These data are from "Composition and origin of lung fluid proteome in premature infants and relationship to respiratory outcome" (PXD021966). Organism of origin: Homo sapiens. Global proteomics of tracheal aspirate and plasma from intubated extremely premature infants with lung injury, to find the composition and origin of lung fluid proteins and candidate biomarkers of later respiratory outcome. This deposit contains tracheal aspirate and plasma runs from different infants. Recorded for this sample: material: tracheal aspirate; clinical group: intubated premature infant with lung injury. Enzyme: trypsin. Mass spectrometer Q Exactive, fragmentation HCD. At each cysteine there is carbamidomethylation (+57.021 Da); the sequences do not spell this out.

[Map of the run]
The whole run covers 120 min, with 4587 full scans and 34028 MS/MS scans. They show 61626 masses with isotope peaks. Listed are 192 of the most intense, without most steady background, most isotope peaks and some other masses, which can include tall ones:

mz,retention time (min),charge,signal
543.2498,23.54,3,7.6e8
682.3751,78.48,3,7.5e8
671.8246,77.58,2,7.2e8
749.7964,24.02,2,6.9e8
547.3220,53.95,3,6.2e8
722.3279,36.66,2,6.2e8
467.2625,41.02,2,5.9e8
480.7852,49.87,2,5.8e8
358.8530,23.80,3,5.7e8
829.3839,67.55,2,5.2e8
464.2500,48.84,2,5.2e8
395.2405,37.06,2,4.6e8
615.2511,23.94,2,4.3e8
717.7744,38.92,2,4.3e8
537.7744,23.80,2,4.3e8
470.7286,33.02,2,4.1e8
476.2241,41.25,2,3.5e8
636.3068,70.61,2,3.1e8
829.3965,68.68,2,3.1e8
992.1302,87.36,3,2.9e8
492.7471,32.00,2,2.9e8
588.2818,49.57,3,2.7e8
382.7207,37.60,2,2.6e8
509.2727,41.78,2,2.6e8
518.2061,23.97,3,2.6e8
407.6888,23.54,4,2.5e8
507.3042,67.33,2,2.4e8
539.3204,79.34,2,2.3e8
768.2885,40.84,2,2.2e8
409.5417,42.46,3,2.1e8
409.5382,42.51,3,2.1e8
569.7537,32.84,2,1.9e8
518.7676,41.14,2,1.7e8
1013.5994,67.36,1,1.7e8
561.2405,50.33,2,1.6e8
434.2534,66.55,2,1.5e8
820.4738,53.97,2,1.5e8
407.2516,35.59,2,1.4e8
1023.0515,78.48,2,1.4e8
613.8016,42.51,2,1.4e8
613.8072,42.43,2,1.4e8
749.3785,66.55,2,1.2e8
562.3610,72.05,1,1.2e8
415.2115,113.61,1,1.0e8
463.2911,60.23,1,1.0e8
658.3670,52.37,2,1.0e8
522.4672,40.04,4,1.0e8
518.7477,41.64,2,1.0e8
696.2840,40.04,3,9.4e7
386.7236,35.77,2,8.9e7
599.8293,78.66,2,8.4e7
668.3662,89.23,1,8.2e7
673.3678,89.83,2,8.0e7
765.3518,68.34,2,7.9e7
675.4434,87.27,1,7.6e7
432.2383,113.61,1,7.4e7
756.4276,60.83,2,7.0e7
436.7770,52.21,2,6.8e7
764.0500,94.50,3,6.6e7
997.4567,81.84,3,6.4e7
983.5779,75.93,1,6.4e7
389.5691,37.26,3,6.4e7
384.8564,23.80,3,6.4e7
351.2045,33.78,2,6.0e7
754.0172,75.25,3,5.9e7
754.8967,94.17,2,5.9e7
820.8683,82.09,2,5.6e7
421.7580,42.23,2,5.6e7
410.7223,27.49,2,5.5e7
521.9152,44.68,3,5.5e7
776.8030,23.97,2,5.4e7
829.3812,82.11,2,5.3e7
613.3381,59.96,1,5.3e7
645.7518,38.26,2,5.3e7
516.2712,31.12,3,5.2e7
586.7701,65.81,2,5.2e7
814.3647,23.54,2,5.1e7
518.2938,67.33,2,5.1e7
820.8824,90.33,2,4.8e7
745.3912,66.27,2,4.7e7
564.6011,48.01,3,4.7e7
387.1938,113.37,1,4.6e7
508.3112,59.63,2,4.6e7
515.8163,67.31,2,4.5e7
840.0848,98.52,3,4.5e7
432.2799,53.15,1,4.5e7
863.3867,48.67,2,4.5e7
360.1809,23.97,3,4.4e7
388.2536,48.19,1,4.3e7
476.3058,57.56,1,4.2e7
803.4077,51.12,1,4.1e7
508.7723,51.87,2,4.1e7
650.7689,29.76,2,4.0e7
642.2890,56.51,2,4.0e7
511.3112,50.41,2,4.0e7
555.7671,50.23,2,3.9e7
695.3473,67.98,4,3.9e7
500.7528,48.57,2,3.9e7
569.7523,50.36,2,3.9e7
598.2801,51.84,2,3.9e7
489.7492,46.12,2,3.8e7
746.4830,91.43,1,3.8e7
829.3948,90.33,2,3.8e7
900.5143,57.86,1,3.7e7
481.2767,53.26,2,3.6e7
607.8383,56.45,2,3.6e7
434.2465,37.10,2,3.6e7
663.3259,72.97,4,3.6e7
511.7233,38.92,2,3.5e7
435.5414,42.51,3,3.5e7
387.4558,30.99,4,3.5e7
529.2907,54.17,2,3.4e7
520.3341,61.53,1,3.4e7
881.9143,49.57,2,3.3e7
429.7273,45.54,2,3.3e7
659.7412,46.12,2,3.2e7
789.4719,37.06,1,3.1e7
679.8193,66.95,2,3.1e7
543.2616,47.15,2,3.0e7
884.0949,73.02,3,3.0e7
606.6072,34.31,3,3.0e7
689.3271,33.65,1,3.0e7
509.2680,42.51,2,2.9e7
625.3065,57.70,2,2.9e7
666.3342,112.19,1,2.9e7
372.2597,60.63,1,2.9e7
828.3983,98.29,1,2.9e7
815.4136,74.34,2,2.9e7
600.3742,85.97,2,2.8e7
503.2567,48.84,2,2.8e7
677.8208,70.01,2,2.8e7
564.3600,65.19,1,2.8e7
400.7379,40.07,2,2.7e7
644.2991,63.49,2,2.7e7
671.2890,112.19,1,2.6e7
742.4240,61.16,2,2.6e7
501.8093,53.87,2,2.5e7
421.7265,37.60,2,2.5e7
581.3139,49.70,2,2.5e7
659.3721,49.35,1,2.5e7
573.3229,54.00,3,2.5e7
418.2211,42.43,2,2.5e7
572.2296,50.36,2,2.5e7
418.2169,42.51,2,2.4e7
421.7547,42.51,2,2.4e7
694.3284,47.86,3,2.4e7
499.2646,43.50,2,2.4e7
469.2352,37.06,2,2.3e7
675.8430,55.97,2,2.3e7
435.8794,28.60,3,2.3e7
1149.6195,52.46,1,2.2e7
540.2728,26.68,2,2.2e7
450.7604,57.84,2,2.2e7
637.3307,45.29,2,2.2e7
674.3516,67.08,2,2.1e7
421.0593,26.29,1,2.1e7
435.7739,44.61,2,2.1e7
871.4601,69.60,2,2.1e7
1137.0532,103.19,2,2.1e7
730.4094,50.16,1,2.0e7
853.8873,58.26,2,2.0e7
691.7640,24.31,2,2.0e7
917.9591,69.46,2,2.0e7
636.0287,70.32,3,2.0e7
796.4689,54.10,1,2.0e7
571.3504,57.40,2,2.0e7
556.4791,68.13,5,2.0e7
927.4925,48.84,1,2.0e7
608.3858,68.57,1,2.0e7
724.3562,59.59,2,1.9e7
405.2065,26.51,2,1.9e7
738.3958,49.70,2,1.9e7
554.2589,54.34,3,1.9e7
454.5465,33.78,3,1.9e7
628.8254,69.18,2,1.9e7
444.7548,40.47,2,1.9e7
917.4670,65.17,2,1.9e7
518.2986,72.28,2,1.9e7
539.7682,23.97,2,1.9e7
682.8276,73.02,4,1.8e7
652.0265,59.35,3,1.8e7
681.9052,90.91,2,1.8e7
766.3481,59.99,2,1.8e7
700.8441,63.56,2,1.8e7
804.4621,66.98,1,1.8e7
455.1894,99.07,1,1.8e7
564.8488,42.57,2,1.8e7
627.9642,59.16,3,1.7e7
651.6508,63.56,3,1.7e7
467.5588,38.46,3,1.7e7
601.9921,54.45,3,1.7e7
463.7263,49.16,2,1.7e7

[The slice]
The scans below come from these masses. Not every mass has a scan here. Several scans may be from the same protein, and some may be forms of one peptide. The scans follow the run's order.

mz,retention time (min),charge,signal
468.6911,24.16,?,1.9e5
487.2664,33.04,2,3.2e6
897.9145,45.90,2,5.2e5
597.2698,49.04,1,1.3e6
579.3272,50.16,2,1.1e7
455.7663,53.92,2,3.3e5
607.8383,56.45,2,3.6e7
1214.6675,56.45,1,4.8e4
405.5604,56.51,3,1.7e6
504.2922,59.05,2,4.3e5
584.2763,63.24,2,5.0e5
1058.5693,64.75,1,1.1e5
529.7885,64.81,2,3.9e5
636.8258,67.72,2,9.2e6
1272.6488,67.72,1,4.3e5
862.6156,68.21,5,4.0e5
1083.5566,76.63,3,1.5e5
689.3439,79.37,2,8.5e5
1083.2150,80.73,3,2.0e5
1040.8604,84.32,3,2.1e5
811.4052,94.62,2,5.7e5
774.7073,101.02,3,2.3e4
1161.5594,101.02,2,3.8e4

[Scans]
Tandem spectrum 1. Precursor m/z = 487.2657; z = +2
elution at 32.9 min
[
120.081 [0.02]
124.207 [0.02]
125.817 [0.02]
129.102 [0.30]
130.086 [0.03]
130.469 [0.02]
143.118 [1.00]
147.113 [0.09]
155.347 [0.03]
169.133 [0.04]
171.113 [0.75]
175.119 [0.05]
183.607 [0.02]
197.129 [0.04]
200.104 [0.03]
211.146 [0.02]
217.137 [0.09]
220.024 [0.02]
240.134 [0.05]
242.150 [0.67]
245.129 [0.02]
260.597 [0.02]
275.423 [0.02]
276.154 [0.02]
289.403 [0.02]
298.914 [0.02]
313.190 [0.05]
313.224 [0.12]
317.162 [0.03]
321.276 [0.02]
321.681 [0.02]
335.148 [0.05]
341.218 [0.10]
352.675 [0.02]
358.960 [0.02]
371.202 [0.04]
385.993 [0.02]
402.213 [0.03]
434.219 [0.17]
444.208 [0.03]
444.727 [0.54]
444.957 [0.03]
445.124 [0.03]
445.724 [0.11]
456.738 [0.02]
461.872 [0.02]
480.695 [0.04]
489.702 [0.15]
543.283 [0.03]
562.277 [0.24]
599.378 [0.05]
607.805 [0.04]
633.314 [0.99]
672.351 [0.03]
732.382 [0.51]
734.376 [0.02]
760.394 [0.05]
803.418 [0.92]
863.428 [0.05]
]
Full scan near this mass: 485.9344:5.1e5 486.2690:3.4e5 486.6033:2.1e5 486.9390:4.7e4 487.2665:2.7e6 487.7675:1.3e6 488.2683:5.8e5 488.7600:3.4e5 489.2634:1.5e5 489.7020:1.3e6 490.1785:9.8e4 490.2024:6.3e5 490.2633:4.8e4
Labelled peaks:
mz,ion
143.118,a2
171.113,b2
175.119,y1
200.104,internal-AQ
242.150,b3
313.224,a4
317.162,y5(2+)
335.148,y2
341.218,b4
402.213,y7(2+)
434.219,y3
562.277,y4
633.314,y5
732.382,y6
803.418,y7
Proposed sequence: AVAVAQVCR - confident, 99%
From: Pulmonary surfactant-associated protein B (SFTPB, P07988)

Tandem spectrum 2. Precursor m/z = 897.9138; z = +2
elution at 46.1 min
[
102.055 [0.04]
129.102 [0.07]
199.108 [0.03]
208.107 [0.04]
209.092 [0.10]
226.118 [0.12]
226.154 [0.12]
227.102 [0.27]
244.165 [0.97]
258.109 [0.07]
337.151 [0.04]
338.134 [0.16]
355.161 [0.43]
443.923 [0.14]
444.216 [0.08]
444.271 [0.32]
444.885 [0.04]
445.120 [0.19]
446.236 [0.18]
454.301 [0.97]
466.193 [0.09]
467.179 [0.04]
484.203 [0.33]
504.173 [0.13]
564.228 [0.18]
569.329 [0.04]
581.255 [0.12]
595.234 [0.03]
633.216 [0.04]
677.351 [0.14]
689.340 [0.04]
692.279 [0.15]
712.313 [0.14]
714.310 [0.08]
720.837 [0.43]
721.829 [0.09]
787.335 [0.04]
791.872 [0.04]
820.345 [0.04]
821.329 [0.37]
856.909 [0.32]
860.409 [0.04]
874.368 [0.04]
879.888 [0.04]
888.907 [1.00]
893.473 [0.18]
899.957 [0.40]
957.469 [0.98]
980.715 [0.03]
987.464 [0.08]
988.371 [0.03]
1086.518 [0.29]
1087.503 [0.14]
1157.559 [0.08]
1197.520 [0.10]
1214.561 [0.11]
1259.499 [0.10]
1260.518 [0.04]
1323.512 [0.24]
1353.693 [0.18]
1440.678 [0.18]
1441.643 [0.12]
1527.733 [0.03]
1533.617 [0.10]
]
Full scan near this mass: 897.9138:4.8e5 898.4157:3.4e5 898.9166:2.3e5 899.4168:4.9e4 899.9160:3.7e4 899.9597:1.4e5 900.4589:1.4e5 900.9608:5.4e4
Labelled peaks:
mz,ion
102.055,immonium E
129.102,y1-H2O
199.108,internal-PE-CO
208.107,b2-H2O
209.092,b2-NH3
226.118,b2
226.154,y2-H2O
227.102,internal-PE
244.165,y2
258.109,internal-EQ
337.151,b3-H2O
338.134,b3-NH3
355.161,b3
454.301,y4
484.203,internal-EPEQ
504.173,internal-PGM(+15.99)SD
564.228,b5-NH3
569.329,y5
581.255,b5
720.837,y13(2+)
820.345,b7-H2O
821.329,b7-NH3
860.409,y8
888.907,prec-H2O(2+)
893.473,y9-CH4SO
957.469,y9
1086.518,y10
1214.561,y11
1323.512,b12-H2O
Proposed sequence: QPEPEQEPGM(+15.99)SDPLPK - probable, 95%
From: Pulmonary surfactant-associated protein B (SFTPB, P07988)

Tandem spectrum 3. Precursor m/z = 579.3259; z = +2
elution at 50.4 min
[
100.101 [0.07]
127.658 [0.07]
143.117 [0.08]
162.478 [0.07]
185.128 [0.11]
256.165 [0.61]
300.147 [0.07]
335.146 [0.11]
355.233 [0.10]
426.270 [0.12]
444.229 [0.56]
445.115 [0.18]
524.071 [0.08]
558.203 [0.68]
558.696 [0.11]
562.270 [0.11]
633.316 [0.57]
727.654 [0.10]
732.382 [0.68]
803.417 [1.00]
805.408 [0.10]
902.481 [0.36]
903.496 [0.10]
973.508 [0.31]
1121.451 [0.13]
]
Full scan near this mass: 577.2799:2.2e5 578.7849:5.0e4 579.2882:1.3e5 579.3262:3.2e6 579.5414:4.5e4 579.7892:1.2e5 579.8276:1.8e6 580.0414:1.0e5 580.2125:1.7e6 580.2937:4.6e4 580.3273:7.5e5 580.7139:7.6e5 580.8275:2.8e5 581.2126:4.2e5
Against scan 1, the neutral mass is about 184.12 Da heavier. Recurring here: scan 1's y2, y4, y5, y6 and y7. Moved by the same mass: that scan's b2 to 355.233 (b4 here), b3 to 426.270 (b5 here).
Labelled peaks:
mz,ion
185.128,b2
256.165,b3
335.146,y2
355.233,b4
426.270,b5
562.270,y4
633.316,y5
732.382,y6
803.417,y7
902.481,y8
973.508,y9
Proposed sequence: ALAVAVAQVCR - confident, 99%
From: Pulmonary surfactant-associated protein B (SFTPB, P07988)

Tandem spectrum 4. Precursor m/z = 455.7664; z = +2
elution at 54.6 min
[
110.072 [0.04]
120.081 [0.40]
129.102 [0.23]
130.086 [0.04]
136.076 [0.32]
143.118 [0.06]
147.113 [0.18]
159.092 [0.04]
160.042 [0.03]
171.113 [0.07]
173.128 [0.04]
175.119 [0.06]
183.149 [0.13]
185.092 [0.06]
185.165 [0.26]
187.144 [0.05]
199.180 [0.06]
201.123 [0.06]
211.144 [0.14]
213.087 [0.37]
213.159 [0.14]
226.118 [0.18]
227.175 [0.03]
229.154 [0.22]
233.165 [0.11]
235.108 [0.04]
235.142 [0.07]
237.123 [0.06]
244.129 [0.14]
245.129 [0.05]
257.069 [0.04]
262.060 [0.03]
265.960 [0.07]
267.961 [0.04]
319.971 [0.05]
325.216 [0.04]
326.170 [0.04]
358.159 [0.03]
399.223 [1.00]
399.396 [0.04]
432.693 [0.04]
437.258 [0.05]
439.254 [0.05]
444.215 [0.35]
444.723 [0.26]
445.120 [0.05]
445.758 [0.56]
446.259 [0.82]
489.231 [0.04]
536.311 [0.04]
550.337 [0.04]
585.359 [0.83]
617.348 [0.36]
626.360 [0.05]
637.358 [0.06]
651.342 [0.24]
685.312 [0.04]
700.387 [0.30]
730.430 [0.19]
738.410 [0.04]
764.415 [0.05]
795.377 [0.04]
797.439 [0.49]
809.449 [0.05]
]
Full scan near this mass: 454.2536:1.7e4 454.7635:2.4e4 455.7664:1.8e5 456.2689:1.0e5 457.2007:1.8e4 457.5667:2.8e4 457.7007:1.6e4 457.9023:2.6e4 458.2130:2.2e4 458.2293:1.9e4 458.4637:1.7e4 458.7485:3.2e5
Labelled peaks:
mz,ion
129.102,y1-H2O
130.086,y1-NH3
147.113,y1
183.149,a2
211.144,b2
244.129,y2-H2O
326.170,b3
399.223,y7(2+)
439.254,internal-DPLL
536.311,b5
585.359,y5
700.387,y6
764.415,b7
797.439,y7
Proposed sequence: LPDPLLDK - probable, 95%
From: Pulmonary surfactant-associated protein B (SFTPB, P07988)

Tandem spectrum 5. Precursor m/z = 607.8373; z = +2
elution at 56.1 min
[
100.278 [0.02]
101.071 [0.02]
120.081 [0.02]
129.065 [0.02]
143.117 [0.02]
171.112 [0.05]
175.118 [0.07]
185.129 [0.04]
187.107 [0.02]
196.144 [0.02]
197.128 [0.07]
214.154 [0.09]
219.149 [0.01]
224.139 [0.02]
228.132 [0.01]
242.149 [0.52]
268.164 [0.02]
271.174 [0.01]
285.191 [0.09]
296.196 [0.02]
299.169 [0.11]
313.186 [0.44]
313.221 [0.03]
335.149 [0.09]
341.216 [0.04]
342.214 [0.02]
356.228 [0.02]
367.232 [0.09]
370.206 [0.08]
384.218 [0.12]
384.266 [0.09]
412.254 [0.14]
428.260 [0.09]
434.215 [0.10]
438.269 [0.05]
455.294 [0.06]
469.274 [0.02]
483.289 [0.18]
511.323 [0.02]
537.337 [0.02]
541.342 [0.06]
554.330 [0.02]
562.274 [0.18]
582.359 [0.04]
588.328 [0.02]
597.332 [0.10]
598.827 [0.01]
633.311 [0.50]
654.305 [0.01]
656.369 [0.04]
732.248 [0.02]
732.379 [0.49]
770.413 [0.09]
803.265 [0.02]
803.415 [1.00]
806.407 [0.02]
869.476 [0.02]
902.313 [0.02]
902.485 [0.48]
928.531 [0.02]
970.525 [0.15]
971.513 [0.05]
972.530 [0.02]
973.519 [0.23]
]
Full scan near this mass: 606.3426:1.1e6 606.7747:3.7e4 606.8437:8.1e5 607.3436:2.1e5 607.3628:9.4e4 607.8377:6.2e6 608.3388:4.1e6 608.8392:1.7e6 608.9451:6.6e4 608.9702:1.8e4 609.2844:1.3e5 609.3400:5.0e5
Against scan 3, this peptide measures about 57.02 Da heavier. Recurring here: that scan's y2, y4, y5, y6, y7, y8 and y9. Moved by the same mass: that scan's b2 to 242.149 (b3 here), b3 to 313.186 (b4 here), b4 to 412.254 (b5 here), b5 to 483.289 (b6 here).
Labelled peaks:
mz,ion
101.071,a2
129.065,b2
143.117,internal-AV-CO
171.112,internal-AV
175.118,y1
185.129,internal-AL
214.154,a3
224.139,b3-H2O
228.132,internal-QV
242.149,b3
285.191,a4
299.169,internal-VAQ
313.186,b4
335.149,y2
341.216,internal-AVAV
370.206,internal-AVAQ
412.254,b5
434.215,y3
455.294,a6
483.289,b6
562.274,y4
582.359,b7
598.827,prec-H2O(2+)
633.311,y5
732.379,y6
803.415,y7
902.485,y8
973.519,y9
Proposed sequence: GALAVAVAQVCR - confident, 99%
From: Pulmonary surfactant-associated protein B (SFTPB, P07988)

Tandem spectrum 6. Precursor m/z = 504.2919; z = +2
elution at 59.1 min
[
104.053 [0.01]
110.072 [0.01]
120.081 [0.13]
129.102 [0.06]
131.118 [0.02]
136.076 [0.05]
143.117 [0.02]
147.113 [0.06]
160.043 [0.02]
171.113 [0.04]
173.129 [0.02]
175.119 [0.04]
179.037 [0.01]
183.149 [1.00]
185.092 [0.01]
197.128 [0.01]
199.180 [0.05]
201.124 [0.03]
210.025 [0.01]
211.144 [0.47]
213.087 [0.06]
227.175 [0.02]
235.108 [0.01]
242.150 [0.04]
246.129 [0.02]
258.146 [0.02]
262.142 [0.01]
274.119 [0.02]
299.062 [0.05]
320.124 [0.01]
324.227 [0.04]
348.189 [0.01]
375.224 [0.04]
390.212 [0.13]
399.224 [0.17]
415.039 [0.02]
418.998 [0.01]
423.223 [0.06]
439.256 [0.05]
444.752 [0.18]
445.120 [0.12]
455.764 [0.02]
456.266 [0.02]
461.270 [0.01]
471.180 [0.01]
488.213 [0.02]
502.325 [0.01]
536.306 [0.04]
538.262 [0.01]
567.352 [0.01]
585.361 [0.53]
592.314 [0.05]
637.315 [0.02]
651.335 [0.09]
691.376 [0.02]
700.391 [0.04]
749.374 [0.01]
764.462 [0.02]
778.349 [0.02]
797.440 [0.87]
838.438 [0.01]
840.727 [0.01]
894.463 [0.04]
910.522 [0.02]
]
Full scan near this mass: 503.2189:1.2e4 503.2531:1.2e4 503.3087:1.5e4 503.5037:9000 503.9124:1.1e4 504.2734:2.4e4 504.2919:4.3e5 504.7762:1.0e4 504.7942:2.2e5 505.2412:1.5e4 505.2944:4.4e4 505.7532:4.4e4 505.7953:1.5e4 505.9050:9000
Against scan 4, this peptide measures about 97.05 Da heavier. The peaks in common include that scan's y1, y5, y6, y7 and y7(2+). Moved by the same mass: that scan's b3 to 423.223 (b4 here).
Labelled peaks:
mz,ion
129.102,y1-H2O
147.113,y1
183.149,a2
185.092,internal-PD-CO
199.180,internal-LL-CO
211.144,b2
213.087,internal-PD
227.175,internal-LL
262.142,y2
324.227,internal-PLL
375.224,y3
399.224,y7(2+)
423.223,b4
439.256,internal-DPLL
455.764,y8(2+)
456.266,y8(2+) M+1
536.306,internal-PDPLL
567.352,y5-H2O
585.361,y5
651.335,internal-PDPLLD
700.391,y6
797.440,y7
910.522,y8
Proposed sequence: PLPDPLLDK - confident, 99%
From: Pulmonary surfactant-associated protein B (SFTPB, P07988)

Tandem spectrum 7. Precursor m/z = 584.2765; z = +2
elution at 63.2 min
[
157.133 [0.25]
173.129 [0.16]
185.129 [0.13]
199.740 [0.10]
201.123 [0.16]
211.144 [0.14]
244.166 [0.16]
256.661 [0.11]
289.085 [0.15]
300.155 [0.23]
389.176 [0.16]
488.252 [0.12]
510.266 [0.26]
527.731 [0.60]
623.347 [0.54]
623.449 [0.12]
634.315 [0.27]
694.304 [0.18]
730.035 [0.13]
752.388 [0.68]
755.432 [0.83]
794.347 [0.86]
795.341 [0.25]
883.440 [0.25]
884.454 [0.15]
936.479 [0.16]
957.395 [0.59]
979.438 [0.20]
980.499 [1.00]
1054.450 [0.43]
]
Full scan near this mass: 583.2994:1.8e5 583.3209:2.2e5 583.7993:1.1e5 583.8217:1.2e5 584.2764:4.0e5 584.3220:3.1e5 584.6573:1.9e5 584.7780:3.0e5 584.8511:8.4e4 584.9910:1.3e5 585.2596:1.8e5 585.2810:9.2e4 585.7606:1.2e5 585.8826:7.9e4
Labelled peaks:
mz,ion
211.144,b2
527.731,y7(2+)
634.315,y4
794.347,y5
957.395,y6
1054.450,y7
Proposed sequence: LPYCWLCR - confident, 99%
From: Pulmonary surfactant-associated protein B (SFTPB, P07988)

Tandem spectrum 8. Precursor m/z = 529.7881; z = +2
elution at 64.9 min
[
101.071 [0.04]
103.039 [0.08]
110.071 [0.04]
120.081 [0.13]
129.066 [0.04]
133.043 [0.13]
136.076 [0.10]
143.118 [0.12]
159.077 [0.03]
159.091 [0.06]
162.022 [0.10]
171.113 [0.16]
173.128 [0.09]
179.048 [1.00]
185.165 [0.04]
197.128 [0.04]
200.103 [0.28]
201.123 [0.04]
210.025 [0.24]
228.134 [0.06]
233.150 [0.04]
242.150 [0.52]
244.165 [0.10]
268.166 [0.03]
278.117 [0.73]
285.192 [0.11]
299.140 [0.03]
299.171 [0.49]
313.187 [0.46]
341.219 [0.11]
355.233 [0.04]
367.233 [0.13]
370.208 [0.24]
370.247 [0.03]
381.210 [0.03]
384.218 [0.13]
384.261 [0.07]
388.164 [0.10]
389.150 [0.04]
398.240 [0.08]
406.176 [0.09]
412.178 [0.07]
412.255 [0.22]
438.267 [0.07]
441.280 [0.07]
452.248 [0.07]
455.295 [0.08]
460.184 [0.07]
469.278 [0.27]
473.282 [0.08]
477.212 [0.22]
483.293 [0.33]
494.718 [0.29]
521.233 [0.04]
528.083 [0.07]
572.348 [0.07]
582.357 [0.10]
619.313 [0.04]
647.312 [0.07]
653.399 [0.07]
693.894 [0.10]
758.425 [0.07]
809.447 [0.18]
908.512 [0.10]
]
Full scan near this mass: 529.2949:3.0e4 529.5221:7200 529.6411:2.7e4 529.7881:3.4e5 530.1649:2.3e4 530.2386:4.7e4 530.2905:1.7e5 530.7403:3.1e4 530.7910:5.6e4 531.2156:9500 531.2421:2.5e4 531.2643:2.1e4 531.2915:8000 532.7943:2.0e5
Compared with scan 5, this peptide measures about 156.10 Da lighter. The peaks in common include scan 5's b2, b3, b4, b5, b6 and b7. Shifted by that mass: scan 5's y2 to 179.048 (y1 here), y3 to 278.117 (y2 here), y4 to 406.176 (y3 here), y5 to 477.212 (y4 here), y7 to 647.312 (y6 here).
Labelled peaks:
mz,ion
101.071,a2
129.066,b2
133.043,immonium C(cam)
143.118,internal-AV-CO
171.113,internal-AV
179.048,y1
200.103,internal-AQ
228.134,internal-QV
242.150,b3
278.117,y2
285.192,a4
299.171,internal-VAQ
313.187,b4
341.219,internal-AVAV
355.233,internal-ALAV
370.208,internal-AVAQ
384.261,a5
388.164,y3-H2O
389.150,y3-NH3
398.240,internal-VAQV
406.176,y3
412.255,b5
455.295,a6
460.184,y4-NH3
477.212,y4
483.293,b6
582.357,b7
647.312,y6
653.399,b8
Proposed sequence: GALAVAVAQVC - confident, 99%
From: Pulmonary surfactant-associated protein B (SFTPB, P07988)

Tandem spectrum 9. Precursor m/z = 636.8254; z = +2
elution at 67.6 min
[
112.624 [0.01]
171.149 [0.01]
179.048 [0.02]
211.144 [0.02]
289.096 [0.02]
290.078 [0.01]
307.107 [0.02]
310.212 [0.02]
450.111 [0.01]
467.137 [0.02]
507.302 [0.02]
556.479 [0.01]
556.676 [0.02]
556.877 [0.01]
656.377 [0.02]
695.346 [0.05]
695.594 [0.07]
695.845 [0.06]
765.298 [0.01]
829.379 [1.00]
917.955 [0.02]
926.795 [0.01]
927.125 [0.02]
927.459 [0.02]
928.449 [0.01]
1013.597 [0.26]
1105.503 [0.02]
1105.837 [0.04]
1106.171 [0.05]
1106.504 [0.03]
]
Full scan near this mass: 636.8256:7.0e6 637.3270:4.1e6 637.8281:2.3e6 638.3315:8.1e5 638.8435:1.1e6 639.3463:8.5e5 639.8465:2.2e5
Labelled peaks:
mz,ion
171.149,a2
179.048,y1
289.096,y2-H2O
290.078,y2-NH3
307.107,y2
450.111,y3-NH3
467.137,y3
765.298,y7
Proposed sequence: VVPLVAGGICQC - probable, 90%
From: Pulmonary surfactant-associated protein B (SFTPB, P07988)

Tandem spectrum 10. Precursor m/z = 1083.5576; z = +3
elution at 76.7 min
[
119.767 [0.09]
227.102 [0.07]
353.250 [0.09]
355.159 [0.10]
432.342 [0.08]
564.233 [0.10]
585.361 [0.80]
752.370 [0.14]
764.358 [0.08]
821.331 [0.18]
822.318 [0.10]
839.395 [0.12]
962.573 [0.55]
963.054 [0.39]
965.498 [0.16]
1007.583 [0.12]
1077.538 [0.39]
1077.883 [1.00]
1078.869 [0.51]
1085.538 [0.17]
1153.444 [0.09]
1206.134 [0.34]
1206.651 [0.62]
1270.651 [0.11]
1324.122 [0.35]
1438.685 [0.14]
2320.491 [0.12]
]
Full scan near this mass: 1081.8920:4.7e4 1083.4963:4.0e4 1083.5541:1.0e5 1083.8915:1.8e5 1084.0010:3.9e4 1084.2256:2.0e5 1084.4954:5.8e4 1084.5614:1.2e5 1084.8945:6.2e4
Labelled peaks:
mz,ion
227.102,internal-PE
355.159,b3
564.233,b5-NH3
585.361,y5
821.331,b7-NH3
962.573,y17(2+)
965.498,y26(3+)
1007.583,y9
1077.538,prec-H2O(3+)
1077.883,prec-NH3(3+)
1206.134,y22(2+)
1270.651,y23(2+)
1324.122,b24-NH3(2+)
Proposed sequence: QPEPEQEPGMSDPLPKPLRDPLPDPLLDK - possible, 60%
From: Pulmonary surfactant-associated protein B (SFTPB, P07988), if the peptide is right

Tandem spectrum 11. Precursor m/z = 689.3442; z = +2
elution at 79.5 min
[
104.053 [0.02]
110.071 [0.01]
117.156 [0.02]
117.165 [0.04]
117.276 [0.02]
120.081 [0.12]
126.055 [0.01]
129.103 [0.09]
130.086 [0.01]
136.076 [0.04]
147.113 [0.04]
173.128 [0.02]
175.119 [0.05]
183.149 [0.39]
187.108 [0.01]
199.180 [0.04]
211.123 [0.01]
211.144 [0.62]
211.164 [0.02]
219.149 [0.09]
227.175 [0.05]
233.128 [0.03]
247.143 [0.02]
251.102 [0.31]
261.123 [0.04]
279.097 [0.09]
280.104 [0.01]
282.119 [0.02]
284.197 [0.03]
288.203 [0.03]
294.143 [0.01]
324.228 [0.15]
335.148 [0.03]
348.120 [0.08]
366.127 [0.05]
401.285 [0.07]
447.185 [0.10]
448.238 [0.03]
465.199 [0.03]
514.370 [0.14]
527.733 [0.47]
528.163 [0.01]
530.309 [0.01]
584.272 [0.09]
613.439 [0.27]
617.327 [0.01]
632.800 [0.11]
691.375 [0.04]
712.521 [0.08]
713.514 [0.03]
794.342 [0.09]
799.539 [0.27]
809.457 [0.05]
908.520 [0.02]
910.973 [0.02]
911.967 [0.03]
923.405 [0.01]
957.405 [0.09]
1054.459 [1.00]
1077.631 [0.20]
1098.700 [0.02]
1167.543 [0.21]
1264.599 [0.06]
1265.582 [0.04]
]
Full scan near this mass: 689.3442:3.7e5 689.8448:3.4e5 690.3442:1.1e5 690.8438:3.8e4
Against scan 7, this peptide measures about 210.14 Da heavier. Recurring here: that scan's b2, y5, y6, y7 and y7(2+).
Labelled peaks:
mz,ion
136.076,immonium Y
175.119,y1
183.149,a2
211.144,b2
233.128,internal-PY-CO
261.123,internal-PY
324.228,b3
335.148,y2
448.238,y3
527.733,y7(2+)
584.272,y8(2+)
632.800,y9(2+)
794.342,y5
957.405,y6
1054.459,y7
1167.543,y8
1264.599,y9
Proposed sequence: IPLPYCWLCR - confident, 99%
From: Pulmonary surfactant-associated protein B (SFTPB, P07988)

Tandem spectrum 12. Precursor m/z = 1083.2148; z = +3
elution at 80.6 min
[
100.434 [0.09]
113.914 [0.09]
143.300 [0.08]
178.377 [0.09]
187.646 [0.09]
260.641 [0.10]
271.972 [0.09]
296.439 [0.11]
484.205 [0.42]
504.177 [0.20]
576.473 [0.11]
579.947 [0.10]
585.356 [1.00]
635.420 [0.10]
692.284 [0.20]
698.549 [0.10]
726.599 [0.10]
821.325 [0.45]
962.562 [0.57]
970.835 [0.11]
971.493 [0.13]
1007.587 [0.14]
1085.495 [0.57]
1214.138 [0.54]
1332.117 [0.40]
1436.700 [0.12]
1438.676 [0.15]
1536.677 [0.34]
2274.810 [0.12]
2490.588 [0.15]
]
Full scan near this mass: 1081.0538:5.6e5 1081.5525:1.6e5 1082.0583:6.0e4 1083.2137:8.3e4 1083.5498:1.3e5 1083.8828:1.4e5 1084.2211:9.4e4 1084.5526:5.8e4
Labelled peaks:
mz,ion
585.356,y5
692.284,b6
821.325,b7
962.562,y17(2+)
1007.587,y9
1214.138,y22(2+)
1332.117,b24(2+)
Proposed sequence: (-17.03)-QPEPEQEPGM(+15.99)SDPLPKPLRDPLPDPLLDK - possible, 60%
From: Pulmonary surfactant-associated protein B (SFTPB, P07988), if the peptide is right

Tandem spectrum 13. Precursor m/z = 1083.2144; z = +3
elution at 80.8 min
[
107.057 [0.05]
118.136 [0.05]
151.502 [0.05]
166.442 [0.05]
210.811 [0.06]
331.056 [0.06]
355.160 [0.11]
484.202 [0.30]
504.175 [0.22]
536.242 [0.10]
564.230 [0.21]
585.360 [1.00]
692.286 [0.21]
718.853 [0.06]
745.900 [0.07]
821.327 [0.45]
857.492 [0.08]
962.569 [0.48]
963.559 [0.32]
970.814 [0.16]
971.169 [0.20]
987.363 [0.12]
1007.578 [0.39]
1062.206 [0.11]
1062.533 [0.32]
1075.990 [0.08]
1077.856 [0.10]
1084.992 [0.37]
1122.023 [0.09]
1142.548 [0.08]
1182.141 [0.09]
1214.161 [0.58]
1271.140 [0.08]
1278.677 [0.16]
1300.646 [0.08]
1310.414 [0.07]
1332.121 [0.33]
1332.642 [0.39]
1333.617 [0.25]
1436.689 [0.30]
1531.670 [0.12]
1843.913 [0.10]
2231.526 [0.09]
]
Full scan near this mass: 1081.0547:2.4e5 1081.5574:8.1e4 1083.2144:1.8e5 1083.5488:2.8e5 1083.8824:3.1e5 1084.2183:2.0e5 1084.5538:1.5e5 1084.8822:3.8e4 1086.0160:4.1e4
Labelled peaks:
mz,ion
355.160,internal-PEQ
484.202,internal-EPEQ
504.175,internal-PGM(+15.99)SD
564.230,b5
585.360,y5
692.286,b6
821.327,b7
857.492,y15(2+)
962.569,y17(2+)
1007.578,y9
1214.161,y22(2+)
1278.677,y23(2+)
1332.121,b24(2+)
Proposed sequence: (-17.03)-QPEPEQEPGM(+15.99)SDPLPKPLRDPLPDPLLDK - probable, 90%
From: Pulmonary surfactant-associated protein B (SFTPB, P07988)

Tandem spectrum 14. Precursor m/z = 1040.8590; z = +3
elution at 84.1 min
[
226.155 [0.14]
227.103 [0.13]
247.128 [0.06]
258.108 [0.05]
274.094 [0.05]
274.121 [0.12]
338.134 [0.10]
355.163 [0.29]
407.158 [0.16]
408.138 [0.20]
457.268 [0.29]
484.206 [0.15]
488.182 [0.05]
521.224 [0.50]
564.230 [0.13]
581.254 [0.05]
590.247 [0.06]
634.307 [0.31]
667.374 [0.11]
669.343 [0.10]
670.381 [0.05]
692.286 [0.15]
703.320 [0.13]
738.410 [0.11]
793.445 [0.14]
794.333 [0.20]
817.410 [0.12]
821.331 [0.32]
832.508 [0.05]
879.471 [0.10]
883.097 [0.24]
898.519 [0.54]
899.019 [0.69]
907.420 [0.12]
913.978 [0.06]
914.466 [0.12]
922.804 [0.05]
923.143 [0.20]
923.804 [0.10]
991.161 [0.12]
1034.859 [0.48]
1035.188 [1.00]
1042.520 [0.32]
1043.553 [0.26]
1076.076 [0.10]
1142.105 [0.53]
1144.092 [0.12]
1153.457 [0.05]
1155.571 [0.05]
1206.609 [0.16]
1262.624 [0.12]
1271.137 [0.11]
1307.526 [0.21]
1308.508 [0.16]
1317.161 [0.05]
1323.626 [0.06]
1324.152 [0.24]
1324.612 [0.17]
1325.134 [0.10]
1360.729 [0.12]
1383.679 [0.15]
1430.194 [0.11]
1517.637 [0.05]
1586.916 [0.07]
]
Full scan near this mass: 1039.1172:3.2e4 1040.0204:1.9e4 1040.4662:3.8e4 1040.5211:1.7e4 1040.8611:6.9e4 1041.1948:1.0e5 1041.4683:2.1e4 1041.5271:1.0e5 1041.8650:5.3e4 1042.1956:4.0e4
Compared with scan 2, this peptide measures about 1325.74 Da heavier. The peaks in common include that scan's b3 and b5. Shifted by that mass, divided by the ion's charge: scan 2's y13(2+) to 1383.679 (y25(2+) here).
Labelled peaks:
mz,ion
226.155,internal-PK
227.103,internal-PE
247.128,y2
258.108,internal-EQ
338.134,b3-NH3
355.163,b3
457.268,y4
488.182,internal-PGMSD
564.230,b5-NH3
581.254,b5
669.343,y6
692.286,b6-NH3
793.445,y14(2+)
821.331,b7-NH3
879.471,y8
898.519,y16(2+)
899.019,y16(2+) M+1
922.804,y25(3+)
1034.859,prec-H2O(3+)
1035.188,prec-NH3(3+)
1142.105,y21(2+)
1206.609,y22(2+)
1307.526,b12-H2O
1308.508,b12-NH3
1323.626,b24-H2O(2+)
1324.152,b24-NH3(2+)
1360.729,y12
1383.679,y25(2+)
1517.637,b14-H2O
Proposed sequence: QPEPEQEPGMSDPLPKPLRDPLPDPLLD - probable, 90%
From: Pulmonary surfactant-associated protein B (SFTPB, P07988)

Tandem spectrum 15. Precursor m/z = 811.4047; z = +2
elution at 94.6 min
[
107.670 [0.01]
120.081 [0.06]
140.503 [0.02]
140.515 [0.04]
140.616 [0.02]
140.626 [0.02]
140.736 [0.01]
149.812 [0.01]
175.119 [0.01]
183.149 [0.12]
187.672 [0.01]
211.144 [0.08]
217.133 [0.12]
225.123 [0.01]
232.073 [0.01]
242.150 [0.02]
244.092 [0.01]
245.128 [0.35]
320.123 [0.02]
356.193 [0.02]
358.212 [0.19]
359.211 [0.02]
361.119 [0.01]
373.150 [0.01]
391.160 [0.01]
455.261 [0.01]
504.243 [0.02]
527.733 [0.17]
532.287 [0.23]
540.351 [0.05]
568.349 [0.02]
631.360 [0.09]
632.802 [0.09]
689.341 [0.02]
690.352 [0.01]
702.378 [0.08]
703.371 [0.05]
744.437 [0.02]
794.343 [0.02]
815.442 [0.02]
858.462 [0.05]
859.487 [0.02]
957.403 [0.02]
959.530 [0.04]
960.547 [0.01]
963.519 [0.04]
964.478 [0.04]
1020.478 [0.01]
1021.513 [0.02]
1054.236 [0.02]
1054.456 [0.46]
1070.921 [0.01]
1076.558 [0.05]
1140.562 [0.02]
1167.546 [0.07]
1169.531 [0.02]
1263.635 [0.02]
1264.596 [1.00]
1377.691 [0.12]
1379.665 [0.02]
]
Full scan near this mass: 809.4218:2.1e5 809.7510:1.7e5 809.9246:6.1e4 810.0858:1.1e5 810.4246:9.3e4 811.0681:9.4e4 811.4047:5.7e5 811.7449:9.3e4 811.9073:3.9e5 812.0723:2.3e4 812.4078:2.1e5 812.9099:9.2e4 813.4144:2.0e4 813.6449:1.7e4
Against scan 11, this peptide measures about 244.12 Da heavier. Shared peaks include scan 11's y1, y5, y6, y7, y7(2+), y8, y9 and y9(2+). Moved by the same mass: scan 11's b2 to 455.261 (b4 here), b3 to 568.349 (b5 here).
Labelled peaks:
mz,ion
120.081,immonium F
175.119,y1
183.149,internal-PI-CO
211.144,internal-PI
217.133,a2
245.128,b2
358.212,b3
455.261,b4
527.733,y7(2+)
540.351,a5
568.349,b5
632.802,y9(2+)
689.341,y10(2+)
794.343,y5
957.403,y6
1054.456,y7
1167.546,y8
1264.596,y9
1377.691,y10
Proposed sequence: FPIPLPYCWLCR - confident, 99%
From: Pulmonary surfactant-associated protein B (SFTPB, P07988)

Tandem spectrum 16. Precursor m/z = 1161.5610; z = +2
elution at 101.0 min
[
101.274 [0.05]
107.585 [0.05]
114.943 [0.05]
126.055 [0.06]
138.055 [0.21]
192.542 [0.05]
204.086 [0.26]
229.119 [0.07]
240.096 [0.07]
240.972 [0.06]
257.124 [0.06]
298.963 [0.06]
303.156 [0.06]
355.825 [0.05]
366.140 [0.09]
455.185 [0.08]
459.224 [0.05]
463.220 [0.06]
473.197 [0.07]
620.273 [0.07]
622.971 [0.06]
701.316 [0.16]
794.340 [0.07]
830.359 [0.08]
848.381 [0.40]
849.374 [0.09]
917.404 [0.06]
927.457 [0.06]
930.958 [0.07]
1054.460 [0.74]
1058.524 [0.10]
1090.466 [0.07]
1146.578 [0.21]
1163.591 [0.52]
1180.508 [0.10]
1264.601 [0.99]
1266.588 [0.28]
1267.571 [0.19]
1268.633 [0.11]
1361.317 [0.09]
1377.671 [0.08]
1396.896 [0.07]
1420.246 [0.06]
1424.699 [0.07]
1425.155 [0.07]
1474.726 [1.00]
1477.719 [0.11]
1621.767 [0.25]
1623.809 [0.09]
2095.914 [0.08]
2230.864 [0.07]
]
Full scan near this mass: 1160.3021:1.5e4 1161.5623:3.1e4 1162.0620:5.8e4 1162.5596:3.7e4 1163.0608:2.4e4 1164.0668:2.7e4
Against scan 15, the neutral mass is about 700.31 Da heavier. Recurring here: that scan's y5, y7, y9 and y10. Shifted by that mass: scan 15's b3 to 1058.524 (b9 here).
Labelled peaks:
mz,ion
229.119,b2
257.124,internal-QQ
473.197,internal-SEQQ
701.316,b6
794.340,y5
830.359,b7-H2O
848.381,b7
930.958,y14-NH3(2+)
1054.460,y7
1058.524,b9
1264.601,y9
1268.633,b11
1377.671,y10
1474.726,y11
Proposed sequence: DLSEQQFPIPLPYCWLCR - probable, 90%
From: Pulmonary surfactant-associated protein B (SFTPB, P07988)

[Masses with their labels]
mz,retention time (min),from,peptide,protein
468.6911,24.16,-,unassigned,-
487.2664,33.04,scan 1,AVAVAQVCR,SFTPB
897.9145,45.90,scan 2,QPEPEQEPGM(+15.99)SDPLPK,SFTPB
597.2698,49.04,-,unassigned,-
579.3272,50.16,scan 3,ALAVAVAQVCR,SFTPB
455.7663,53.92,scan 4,LPDPLLDK,SFTPB
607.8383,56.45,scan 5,GALAVAVAQVCR,SFTPB
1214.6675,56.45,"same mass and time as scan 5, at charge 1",GALAVAVAQVCR,SFTPB
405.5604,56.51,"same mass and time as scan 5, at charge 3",GALAVAVAQVCR,SFTPB
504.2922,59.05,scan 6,PLPDPLLDK,SFTPB
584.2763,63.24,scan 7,LPYCWLCR,SFTPB
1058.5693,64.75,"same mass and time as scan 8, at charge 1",GALAVAVAQVC,SFTPB
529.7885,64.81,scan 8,GALAVAVAQVC,SFTPB
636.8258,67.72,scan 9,VVPLVAGGICQC,SFTPB
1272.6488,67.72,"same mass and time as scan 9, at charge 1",VVPLVAGGICQC,SFTPB
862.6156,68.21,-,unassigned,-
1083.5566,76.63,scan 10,QPEPEQEPGMSDPLPKPLRDPLPDPLLDK (uncertain),"SFTPB, if the peptide is right"
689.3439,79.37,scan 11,IPLPYCWLCR,SFTPB
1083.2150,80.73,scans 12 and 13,(-17.03)-QPEPEQEPGM(+15.99)SDPLPKPLRDPLPDPLLDK,SFTPB
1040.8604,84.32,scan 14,QPEPEQEPGMSDPLPKPLRDPLPDPLLD,SFTPB
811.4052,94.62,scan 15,FPIPLPYCWLCR,SFTPB
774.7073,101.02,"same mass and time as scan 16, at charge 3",DLSEQQFPIPLPYCWLCR,SFTPB
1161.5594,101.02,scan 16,DLSEQQFPIPLPYCWLCR,SFTPB

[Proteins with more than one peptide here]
- Scans 1, 2, 3, 4, 5, 6, 7, 8, 9, 11, 13, 14, 15 and 16: 14 peptides of Pulmonary surfactant-associated protein B (SFTPB, P07988). These scans cover residues 147-175, 195-212 and 225-248 of its 381 residues. Scans 10 and 12 may belong here too.